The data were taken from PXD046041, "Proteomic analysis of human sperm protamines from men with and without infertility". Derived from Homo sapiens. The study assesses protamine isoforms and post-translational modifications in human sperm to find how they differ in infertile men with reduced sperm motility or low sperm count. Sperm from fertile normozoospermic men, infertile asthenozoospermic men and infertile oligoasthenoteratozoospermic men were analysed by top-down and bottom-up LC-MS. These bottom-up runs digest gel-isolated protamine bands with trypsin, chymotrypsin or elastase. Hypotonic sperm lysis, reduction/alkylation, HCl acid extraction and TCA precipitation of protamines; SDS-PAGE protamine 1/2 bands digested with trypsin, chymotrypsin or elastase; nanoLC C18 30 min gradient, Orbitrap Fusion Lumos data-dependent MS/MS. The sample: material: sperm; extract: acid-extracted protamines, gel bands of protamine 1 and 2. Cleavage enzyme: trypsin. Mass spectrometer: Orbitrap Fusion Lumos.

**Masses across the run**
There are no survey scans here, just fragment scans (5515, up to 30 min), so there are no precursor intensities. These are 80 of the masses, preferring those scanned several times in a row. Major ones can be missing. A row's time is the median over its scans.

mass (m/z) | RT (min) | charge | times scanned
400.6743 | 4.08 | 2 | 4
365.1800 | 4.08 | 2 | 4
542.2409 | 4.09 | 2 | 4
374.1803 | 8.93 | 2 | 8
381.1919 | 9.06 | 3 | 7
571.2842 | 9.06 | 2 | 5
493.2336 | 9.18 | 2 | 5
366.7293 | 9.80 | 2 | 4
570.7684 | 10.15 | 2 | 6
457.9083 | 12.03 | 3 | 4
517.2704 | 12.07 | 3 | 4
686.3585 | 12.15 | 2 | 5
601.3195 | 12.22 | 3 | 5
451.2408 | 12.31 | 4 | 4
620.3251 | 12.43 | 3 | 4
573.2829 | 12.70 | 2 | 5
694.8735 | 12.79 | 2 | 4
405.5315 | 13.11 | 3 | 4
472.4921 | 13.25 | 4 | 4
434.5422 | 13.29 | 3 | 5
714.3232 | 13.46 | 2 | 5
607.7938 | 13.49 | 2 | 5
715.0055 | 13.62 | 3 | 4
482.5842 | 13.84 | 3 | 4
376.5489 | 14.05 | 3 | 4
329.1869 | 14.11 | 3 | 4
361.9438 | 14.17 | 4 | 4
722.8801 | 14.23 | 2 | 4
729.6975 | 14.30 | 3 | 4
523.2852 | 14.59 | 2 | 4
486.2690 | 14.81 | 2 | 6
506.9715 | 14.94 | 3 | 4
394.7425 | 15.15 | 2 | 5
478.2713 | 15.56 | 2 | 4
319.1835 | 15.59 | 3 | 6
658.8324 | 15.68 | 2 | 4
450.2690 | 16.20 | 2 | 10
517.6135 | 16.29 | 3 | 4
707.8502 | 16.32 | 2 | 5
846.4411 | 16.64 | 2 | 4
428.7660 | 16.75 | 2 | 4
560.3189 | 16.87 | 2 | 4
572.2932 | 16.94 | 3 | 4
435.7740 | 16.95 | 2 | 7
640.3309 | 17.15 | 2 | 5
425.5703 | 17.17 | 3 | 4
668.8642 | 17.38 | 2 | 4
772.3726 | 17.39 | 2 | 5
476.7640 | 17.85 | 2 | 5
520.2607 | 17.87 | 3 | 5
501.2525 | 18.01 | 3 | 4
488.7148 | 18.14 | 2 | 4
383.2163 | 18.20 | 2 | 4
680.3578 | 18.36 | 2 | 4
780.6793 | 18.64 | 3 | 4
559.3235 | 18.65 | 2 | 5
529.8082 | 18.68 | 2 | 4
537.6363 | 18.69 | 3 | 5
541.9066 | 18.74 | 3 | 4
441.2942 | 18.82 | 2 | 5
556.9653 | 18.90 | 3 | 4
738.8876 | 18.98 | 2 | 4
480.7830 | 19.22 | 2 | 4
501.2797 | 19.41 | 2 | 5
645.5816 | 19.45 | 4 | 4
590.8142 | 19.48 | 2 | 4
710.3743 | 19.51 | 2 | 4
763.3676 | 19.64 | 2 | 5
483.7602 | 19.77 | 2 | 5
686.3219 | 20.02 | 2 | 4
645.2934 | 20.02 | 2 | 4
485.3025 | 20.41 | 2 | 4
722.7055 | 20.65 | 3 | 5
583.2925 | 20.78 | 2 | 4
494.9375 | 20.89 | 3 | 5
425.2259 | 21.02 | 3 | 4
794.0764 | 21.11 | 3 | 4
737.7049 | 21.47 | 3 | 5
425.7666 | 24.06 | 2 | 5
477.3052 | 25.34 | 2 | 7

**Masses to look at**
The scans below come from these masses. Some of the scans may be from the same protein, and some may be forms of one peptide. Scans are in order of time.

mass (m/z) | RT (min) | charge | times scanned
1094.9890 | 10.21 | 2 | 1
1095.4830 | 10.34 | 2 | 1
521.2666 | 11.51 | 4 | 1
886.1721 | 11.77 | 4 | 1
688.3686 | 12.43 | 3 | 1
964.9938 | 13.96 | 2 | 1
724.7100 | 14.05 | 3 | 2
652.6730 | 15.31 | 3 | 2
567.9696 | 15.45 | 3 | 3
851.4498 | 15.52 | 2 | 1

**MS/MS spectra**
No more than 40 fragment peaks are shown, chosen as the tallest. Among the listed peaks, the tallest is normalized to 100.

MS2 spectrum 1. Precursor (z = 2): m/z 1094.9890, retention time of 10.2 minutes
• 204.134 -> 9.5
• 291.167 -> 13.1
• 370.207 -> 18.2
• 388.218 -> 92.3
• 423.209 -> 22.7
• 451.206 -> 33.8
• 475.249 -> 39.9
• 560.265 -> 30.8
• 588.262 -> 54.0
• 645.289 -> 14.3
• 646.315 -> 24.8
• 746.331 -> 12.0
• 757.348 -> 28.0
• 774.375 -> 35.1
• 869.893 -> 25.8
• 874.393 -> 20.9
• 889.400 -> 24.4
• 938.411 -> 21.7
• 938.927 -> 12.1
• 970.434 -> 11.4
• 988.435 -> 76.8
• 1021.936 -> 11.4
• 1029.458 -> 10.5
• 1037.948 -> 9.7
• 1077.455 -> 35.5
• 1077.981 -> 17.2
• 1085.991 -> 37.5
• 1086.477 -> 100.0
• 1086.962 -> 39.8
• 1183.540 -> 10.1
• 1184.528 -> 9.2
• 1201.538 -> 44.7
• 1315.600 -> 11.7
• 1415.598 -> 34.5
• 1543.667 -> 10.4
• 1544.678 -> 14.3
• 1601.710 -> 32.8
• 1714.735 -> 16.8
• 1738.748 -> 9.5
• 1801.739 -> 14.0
Top hit: GGQAHHGTQNPSQDQGNSPSGK (high, 99%)
Source protein: Semenogelin-2 (SEMG2, Q02383)
Fragment ions:
m/z 204.134: y2+
m/z 291.167: y3+
m/z 388.218: y4+
m/z 475.249: y5+
m/z 646.315: y7+
m/z 774.375: y8+
m/z 889.400: y9+
m/z 1201.538: y12+
m/z 1315.600: y13+
m/z 1544.678: y15+
m/z 1601.710: y16+
m/z 1738.748: y17+
m/z 869.893: y17++
m/z 938.411: y18++
m/z 1037.948: y20++
m/z 451.206: b5+
m/z 588.262: b6+
m/z 645.289: b7+
m/z 746.331: b8+
m/z 874.393: b9+
m/z 988.435: b10+
m/z 1415.598: b14+
m/z 1543.667: b15+
m/z 1714.735: b17+
m/z 1801.739: b18+
m/z 1021.936: b21++
m/z 370.207: y4-H2O+
m/z 757.348: y8-NH3+
m/z 1183.540: y12-H2O+
m/z 1184.528: y12-NH3+
m/z 1029.458: y20-NH3++
m/z 970.434: b10-H2O+
m/z 423.209: a5+
m/z 560.265: a6+
m/z 1085.991: prec-H2O++
m/z 1086.477: prec-NH3++

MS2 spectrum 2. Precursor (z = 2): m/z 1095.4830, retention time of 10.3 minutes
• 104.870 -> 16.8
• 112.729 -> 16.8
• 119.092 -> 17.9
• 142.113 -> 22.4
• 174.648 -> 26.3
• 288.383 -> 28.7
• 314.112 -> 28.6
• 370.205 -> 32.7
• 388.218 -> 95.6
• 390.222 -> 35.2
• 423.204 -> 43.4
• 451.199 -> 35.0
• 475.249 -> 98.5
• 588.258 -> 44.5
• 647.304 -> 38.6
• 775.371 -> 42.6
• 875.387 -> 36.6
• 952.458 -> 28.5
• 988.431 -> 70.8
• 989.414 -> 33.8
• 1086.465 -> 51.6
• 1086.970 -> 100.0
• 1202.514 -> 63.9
Compared with scan 1, the neutral mass is about 0.99 Da heavier. The peaks in common include that scan's b5+, b6+, b10+, y4+ and y5+. Shifted by that mass: that scan's y7+ to 647.304, y8+ to 775.371, y12+ to 1202.514.
Top hit: GGQAHHGTQNPSQDQGN(+0.98)SPSGK (fairly high, 85%); alternatively other (very low, 15%)
Source protein: Semenogelin-2 (SEMG2, Q02383)
Fragment ions:
m/z 388.218: y4+
m/z 475.249: y5+
m/z 647.304: y7+
m/z 775.371: y8+
m/z 1202.514: y12+
m/z 451.199: b5+
m/z 588.258: b6+
m/z 988.431: b10+
m/z 370.205: y4-H2O+
m/z 1086.465: prec-H2O++
m/z 1086.970: prec-NH3++

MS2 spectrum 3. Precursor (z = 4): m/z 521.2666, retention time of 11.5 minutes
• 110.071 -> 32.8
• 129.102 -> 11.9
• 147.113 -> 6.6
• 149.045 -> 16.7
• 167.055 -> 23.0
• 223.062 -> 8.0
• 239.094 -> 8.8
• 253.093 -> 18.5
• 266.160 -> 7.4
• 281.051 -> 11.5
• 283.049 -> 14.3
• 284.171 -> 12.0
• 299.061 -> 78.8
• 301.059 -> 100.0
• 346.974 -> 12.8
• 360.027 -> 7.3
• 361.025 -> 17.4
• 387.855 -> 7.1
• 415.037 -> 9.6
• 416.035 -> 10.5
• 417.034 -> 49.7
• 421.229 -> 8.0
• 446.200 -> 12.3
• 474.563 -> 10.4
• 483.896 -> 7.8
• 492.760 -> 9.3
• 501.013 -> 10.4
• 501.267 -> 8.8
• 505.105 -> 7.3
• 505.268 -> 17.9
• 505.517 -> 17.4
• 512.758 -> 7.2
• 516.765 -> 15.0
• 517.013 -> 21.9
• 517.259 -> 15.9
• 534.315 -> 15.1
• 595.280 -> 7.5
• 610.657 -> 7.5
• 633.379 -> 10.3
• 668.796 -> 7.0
Top hit: DHDKSKGHFHM(+15.99)IVIHHK (high, 99%)
Source protein: Semenogelin-2 (SEMG2, Q02383)
Fragment ions:
m/z 147.113: y1+
m/z 284.171: y2+
m/z 421.229: y3+
m/z 534.315: y4+
m/z 633.379: y5+
m/z 610.657: y15+++
m/z 253.093: b2+
m/z 595.280: b10++
m/z 668.796: b11++
m/z 446.200: b11+++
m/z 483.896: b12+++
m/z 129.102: y1-H2O+
m/z 266.160: y2-H2O+
m/z 505.268: prec-CH4SO++++
m/z 516.765: prec-H2O++++
m/z 517.013: prec-NH3++++
m/z 110.071: immonium H
m/z 505.517: prec-CH4SO++++ 13C
m/z 517.259: prec-NH3++++ 13C

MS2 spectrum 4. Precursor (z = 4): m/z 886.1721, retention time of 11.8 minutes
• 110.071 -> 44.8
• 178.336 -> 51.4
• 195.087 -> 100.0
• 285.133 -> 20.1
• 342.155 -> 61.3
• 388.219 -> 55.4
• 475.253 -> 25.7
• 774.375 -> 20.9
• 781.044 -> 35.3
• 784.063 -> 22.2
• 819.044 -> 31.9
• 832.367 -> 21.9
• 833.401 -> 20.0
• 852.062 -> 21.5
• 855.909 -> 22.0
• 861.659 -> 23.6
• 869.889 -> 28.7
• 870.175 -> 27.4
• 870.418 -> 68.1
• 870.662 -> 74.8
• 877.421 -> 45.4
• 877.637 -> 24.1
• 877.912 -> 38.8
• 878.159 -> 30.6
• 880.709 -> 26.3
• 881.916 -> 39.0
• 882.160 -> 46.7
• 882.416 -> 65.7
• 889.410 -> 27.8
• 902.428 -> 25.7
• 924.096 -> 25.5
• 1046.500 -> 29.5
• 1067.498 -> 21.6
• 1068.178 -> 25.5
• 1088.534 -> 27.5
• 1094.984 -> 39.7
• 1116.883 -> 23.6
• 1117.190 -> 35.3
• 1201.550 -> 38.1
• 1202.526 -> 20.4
Compared with scan 1, this peptide measures about 1352.70 Da heavier. Recurring here: scan 1's y4+, y5+, y8+, y9+, y12+ and y17++.
Top hit: GHFHM(+15.99)IVIHHKGGQAHHGTQNPSQDQGNSPSGK (fairly high, 90%)
Source protein: Semenogelin-2 (SEMG2, Q02383)
Fragment ions:
m/z 388.219: y4+
m/z 475.253: y5+
m/z 774.375: y8+
m/z 889.410: y9+
m/z 1201.550: y12+
m/z 869.889: y17++
m/z 1094.984: y22++
m/z 1067.498: y30+++
m/z 195.087: b2+
m/z 342.155: b3+
m/z 1088.534: b9+
m/z 781.044: b21+++
m/z 870.175: prec-CH4SO++++
m/z 881.916: prec-NH3++++
m/z 110.071: immonium H
m/z 870.418: prec-CH4SO++++ 13C
m/z 870.662: prec-CH4SO++++ 13C2
m/z 882.160: prec-NH3++++ 13C
m/z 882.416: prec-NH3++++ 13C2

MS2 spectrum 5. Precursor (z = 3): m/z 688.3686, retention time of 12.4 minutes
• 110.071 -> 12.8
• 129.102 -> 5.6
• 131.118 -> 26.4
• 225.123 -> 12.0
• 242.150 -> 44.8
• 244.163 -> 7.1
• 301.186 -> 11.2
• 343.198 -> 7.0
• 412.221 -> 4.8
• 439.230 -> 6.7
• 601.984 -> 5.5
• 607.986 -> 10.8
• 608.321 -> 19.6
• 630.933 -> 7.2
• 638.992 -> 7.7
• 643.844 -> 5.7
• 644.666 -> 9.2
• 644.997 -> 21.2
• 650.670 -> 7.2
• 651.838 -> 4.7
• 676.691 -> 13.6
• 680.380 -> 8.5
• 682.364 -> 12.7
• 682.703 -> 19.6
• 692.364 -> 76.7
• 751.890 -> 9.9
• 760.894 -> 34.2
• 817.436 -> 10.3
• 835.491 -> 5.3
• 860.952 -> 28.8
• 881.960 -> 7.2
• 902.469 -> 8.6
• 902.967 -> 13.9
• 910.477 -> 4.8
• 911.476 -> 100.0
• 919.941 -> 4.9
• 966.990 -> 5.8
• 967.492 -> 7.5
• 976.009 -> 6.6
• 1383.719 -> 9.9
Top hit: LQTSLHPAHQDRLQHGPK (high, 99%)
Source protein: Semenogelin-2 (SEMG2, Q02383)
Fragment ions:
m/z 244.163: y2+
m/z 301.186: y3+
m/z 835.491: y7+
m/z 608.321: y10++
m/z 643.844: y11++
m/z 1383.719: y12+
m/z 692.364: y12++
m/z 760.894: y13++
m/z 817.436: y14++
m/z 860.952: y15++
m/z 911.476: y16++
m/z 607.986: y16+++
m/z 650.670: y17+++
m/z 242.150: b2+
m/z 343.198: b3+
m/z 881.960: b15++
m/z 910.477: b16++
m/z 129.102: y1-H2O+
m/z 751.890: y13-H2O++
m/z 902.469: y16-H2O++
m/z 902.967: y16-NH3++
m/z 966.990: y17-NH3++
m/z 225.123: b2-NH3+
m/z 412.221: b4-H2O+
m/z 682.364: prec-H2O+++
m/z 439.230: internal-TSLH
m/z 110.071: immonium H
m/z 682.703: prec-H2O+++ 13C
m/z 967.492: y17-NH3++ 13C

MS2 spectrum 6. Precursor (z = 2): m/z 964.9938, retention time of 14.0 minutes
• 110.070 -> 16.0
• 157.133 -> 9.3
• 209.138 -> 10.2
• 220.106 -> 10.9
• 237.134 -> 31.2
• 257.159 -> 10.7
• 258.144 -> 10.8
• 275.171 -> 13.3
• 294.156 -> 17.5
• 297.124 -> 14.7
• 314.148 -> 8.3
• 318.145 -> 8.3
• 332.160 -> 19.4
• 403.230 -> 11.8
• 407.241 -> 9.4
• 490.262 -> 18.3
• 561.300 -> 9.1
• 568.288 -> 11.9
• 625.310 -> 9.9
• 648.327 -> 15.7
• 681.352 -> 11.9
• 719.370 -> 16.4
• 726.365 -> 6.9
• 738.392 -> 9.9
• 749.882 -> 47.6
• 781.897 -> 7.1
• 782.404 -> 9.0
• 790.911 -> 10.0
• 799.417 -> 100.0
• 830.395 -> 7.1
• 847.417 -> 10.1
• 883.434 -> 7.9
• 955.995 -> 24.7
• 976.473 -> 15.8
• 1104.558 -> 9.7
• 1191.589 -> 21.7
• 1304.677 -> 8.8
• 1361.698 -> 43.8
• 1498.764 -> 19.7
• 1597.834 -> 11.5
Top hit: LW(+31.99)VHGLSKEQASASGAQK (fairly high, 90%)
Source protein: Semenogelin-2 (SEMG2, Q02383)
Fragment ions:
m/z 275.171: y2+
m/z 403.230: y4+
m/z 490.262: y5+
m/z 561.300: y6+
m/z 648.327: y7+
m/z 719.370: y8+
m/z 847.417: y9+
m/z 976.473: y10+
m/z 1104.558: y11+
m/z 1191.589: y12+
m/z 1304.677: y13+
m/z 1361.698: y14+
m/z 681.352: y14++
m/z 1498.764: y15+
m/z 749.882: y15++
m/z 1597.834: y16+
m/z 799.417: y16++
m/z 332.160: b2+
m/z 568.288: b4+
m/z 625.310: b5+
m/z 738.392: b6+
m/z 257.159: y2-H2O+
m/z 258.144: y2-NH3+
m/z 830.395: y9-NH3+
m/z 790.911: y16-NH3++
m/z 314.148: b2-H2O+
m/z 883.434: b17-NH3++
m/z 955.995: prec-H2O++
m/z 209.138: internal-VH-CO
m/z 237.134: internal-VH
m/z 294.156: internal-VHG
m/z 318.145: internal-W(+31.99)V
m/z 407.241: internal-VHGL
m/z 110.070: immonium H

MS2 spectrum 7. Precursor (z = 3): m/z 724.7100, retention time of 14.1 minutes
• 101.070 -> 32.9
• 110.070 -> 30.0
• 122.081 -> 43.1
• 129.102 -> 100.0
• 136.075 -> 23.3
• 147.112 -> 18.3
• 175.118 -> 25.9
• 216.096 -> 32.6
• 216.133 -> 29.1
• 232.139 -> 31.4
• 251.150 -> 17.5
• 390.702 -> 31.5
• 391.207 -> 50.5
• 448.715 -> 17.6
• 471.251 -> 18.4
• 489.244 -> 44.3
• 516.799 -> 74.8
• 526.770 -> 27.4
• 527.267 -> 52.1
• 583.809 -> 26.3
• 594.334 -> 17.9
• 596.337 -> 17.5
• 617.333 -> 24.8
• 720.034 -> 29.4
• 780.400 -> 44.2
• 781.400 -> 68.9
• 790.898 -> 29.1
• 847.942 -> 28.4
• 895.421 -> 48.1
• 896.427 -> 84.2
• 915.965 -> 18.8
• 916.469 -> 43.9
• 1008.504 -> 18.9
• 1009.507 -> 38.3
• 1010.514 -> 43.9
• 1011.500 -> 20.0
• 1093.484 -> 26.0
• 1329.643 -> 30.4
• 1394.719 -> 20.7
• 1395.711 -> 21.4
Top hit: SKQHLGGSQQLLN(+0.98)YKQEGR (fairly high, 95%)
Source protein: Semenogelin-2 (SEMG2, Q02383)
Fragment ions:
m/z 175.118: y1+
m/z 232.139: y2+
m/z 489.244: y4+
m/z 617.333: y5+
m/z 780.400: y6+
m/z 390.702: y6++
m/z 895.421: y7+
m/z 1008.504: y8+
m/z 216.133: b2+
m/z 594.334: b5+
m/z 101.070: immonium Q
m/z 110.070: immonium H
m/z 136.075: immonium Y

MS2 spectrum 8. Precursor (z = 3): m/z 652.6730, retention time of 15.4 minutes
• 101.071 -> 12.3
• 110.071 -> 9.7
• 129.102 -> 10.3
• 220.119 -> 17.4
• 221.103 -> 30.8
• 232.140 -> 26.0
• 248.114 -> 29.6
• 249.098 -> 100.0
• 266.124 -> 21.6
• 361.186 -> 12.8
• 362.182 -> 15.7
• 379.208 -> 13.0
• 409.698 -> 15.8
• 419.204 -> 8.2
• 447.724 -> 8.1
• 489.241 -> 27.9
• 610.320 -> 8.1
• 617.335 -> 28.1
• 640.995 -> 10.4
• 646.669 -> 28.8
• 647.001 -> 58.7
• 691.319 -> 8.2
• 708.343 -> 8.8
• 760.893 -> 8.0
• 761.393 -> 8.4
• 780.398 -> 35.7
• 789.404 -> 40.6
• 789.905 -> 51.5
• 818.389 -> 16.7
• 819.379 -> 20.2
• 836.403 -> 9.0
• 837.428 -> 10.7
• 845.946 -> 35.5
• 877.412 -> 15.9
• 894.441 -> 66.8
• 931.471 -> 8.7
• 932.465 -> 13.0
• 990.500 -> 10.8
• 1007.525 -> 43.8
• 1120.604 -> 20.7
Relative to scan 7, this peptide measures about 216.11 Da lighter. The peaks in common include that scan's y2+, y4+, y5+ and y6+.
Top hit: QHLGGSQQLLNYKQEGR (high, 99%)
Source protein: Semenogelin-2 (SEMG2, Q02383)
Fragment ions:
m/z 232.140: y2+
m/z 361.186: y3+
m/z 489.241: y4+
m/z 617.335: y5+
m/z 780.398: y6+
m/z 894.441: y7+
m/z 447.724: y7++
m/z 1007.525: y8+
m/z 1120.604: y9+
m/z 760.893: y13++
m/z 789.404: y14++
m/z 845.946: y15++
m/z 266.124: b2+
m/z 379.208: b3+
m/z 708.343: b7+
m/z 836.403: b8+
m/z 877.412: y7-NH3+
m/z 990.500: y8-NH3+
m/z 837.428: y15-NH3++
m/z 248.114: b2-H2O+
m/z 249.098: b2-NH3+
m/z 362.182: b3-NH3+
m/z 419.204: b4-NH3+
m/z 691.319: b7-NH3+
m/z 818.389: b8-H2O+
m/z 819.379: b8-NH3+
m/z 409.698: b8-H2O++
m/z 931.471: b9-H2O+
m/z 932.465: b9-NH3+
m/z 789.905: b14-NH3++
m/z 101.071: a1+
m/z 646.669: prec-H2O+++
m/z 647.001: prec-NH3+++
m/z 110.071: immonium H
m/z 761.393: y13++ 13C

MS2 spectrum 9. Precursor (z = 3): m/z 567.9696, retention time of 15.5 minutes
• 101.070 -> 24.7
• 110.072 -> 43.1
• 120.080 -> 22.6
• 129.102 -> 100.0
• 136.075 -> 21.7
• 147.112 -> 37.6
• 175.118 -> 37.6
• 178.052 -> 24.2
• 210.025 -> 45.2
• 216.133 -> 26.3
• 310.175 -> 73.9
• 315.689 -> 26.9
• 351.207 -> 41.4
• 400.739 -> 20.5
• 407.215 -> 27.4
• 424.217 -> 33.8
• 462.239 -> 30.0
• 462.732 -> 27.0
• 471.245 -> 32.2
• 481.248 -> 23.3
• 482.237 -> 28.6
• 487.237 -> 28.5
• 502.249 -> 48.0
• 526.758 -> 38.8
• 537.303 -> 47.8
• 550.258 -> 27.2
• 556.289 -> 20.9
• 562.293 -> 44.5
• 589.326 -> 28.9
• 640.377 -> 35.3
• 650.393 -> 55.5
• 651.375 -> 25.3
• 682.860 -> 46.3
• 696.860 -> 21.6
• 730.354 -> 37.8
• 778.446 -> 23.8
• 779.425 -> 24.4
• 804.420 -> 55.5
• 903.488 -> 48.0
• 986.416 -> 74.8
Against scan 7, this peptide measures about 470.22 Da lighter. Shared peaks include scan 7's b2+. Moved by the same mass: scan 7's y5+ to 147.112 (y1+ here), y6+ to 310.175 (y2+ here).
Top hit: SKQHLGGSQQ(+0.98)LLNYK (low, 55%); alternatively SKQHLGGSQ(+0.98)QLLNYK (very low, 25%); alternatively SKQ(+0.98)HLGGSQQLLNYK (very low, 15%)
Positional isomers that this scan does not fully resolve.
Source protein: Semenogelin-2 (SEMG2, Q02383)
Fragment ions, assuming the first:
m/z 147.112: y1+
m/z 310.175: y2+
m/z 424.217: y3+
m/z 537.303: y4+
m/z 650.393: y5+
m/z 779.425: y6+
m/z 216.133: b2+
m/z 481.248: b4+
m/z 462.239: b9++
m/z 526.758: b10++
m/z 696.860: b13++
m/z 129.102: y1-H2O+
m/z 562.293: prec-NH3+++
m/z 101.070: immonium Q
m/z 110.072: immonium H
m/z 136.075: immonium Y

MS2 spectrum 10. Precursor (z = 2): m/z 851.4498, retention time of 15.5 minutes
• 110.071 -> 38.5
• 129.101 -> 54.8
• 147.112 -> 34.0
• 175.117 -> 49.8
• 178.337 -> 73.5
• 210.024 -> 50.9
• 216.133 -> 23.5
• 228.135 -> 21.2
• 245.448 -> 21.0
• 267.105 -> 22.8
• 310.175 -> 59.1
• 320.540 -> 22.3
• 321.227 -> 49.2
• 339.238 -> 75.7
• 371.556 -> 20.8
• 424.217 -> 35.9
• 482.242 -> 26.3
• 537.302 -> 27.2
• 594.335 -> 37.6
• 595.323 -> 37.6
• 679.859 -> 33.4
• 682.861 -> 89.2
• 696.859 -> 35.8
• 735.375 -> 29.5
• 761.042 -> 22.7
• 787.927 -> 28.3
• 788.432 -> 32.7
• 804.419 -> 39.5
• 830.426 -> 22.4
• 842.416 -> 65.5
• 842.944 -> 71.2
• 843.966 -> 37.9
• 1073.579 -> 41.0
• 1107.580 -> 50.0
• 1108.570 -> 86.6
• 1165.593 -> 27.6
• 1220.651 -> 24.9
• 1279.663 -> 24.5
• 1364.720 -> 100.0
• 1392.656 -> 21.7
Relative to scan 7, the neutral mass is about 470.22 Da lighter. The peaks in common include that scan's b2+. Shifted by that mass: that scan's y5+ to 147.112 (y1+ here), y6+ to 310.175 (y2+ here).
Top hit: SKQ(+0.98)HLGGSQQLLNYK (fairly high, 90%)
Source protein: Semenogelin-2 (SEMG2, Q02383)
Fragment ions:
m/z 147.112: y1+
m/z 310.175: y2+
m/z 424.217: y3+
m/z 537.302: y4+
m/z 1107.580: y10+
m/z 1220.651: y11+
m/z 216.133: b2+
m/z 482.242: b4+
m/z 595.323: b5+
m/z 1165.593: b11+
m/z 696.859: b13++
m/z 129.101: y1-H2O+
m/z 735.375: y13-NH3++
m/z 842.944: prec-NH3++
m/z 228.135: internal-LGG
m/z 110.071: immonium H

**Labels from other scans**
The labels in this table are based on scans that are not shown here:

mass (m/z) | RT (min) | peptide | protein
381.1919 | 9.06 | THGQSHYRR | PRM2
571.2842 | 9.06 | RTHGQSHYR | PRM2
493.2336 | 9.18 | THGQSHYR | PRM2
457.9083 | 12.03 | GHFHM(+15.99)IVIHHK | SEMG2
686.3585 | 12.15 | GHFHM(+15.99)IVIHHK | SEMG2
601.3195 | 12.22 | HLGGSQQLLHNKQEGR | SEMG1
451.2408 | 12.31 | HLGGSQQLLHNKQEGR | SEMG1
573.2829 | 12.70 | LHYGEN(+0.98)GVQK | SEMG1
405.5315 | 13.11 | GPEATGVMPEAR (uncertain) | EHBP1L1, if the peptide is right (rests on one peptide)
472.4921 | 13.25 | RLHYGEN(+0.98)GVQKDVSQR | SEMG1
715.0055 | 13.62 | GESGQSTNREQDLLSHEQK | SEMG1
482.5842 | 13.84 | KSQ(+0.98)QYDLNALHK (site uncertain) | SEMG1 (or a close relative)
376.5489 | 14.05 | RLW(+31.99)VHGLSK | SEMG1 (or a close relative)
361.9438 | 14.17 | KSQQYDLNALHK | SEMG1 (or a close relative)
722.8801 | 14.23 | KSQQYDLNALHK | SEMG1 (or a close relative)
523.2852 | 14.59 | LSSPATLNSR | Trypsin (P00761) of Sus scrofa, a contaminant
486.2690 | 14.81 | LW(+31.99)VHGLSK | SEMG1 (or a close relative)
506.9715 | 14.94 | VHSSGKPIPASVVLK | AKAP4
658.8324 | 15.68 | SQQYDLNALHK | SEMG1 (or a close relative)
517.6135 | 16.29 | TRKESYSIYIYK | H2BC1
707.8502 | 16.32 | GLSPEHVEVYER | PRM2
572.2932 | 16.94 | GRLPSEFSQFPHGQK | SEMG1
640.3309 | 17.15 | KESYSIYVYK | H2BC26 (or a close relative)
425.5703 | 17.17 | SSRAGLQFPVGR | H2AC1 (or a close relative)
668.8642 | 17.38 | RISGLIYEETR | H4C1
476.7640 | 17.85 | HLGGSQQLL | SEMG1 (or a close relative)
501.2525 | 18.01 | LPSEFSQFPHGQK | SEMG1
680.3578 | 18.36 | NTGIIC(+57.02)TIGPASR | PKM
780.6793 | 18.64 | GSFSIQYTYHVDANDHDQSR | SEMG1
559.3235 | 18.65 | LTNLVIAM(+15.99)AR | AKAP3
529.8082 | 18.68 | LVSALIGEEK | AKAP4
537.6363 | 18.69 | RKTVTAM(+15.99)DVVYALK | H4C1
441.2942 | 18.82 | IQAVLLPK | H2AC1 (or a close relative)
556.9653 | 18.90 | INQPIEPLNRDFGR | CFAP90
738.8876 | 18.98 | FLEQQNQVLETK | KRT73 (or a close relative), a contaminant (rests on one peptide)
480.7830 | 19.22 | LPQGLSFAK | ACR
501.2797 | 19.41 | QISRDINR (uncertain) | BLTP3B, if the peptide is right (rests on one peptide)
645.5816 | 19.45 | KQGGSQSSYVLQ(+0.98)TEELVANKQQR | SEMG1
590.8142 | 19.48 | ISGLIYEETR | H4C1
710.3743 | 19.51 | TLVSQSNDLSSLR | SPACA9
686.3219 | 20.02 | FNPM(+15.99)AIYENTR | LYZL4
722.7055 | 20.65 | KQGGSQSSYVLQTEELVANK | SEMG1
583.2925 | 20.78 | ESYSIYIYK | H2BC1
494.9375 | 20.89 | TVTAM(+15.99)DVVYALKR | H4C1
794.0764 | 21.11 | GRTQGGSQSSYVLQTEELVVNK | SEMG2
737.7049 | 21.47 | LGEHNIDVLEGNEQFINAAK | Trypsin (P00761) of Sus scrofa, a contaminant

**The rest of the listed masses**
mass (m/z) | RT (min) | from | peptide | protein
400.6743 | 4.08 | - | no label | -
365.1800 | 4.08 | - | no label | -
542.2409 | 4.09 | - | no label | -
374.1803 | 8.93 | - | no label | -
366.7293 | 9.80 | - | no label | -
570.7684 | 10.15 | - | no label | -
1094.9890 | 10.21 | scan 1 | GGQAHHGTQNPSQDQGNSPSGK | SEMG2
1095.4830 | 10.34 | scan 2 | GGQAHHGTQNPSQDQGN(+0.98)SPSGK | SEMG2
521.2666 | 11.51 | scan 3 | DHDKSKGHFHM(+15.99)IVIHHK | SEMG2
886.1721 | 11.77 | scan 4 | GHFHM(+15.99)IVIHHKGGQAHHGTQNPSQDQGNSPSGK | SEMG2
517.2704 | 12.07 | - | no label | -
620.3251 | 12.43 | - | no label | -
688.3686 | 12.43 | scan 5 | LQTSLHPAHQDRLQHGPK | SEMG2
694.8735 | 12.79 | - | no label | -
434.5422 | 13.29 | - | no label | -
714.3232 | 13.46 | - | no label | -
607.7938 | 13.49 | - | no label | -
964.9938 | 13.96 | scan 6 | LW(+31.99)VHGLSKEQASASGAQK | SEMG2
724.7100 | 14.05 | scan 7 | SKQHLGGSQQLLN(+0.98)YKQEGR | SEMG2
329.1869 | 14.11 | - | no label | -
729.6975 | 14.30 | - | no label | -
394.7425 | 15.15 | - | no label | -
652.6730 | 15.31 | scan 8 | QHLGGSQQLLNYKQEGR | SEMG2
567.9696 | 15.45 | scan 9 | SKQHLGGSQQ(+0.98)LLNYK (site uncertain) | SEMG2
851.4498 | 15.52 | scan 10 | SKQ(+0.98)HLGGSQQLLNYK | SEMG2
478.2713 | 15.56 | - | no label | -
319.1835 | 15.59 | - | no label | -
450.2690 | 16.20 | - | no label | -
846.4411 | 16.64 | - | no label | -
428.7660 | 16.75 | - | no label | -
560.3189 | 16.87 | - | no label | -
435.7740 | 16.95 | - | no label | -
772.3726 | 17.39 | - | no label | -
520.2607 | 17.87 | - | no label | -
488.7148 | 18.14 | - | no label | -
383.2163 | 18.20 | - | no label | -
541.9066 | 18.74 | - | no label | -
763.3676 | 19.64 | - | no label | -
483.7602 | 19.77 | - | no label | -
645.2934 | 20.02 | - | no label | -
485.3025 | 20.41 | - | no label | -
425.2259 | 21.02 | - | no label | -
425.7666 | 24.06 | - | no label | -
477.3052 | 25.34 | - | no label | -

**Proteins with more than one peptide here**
- Scans 1, 2, 3, 4, 5, 6, 7, 8, 9 and 10: 8 peptides of Semenogelin-2 (SEMG2, Q02383). These scans cover residues 96-153, 166-183 and 234-251 of its 582 residues.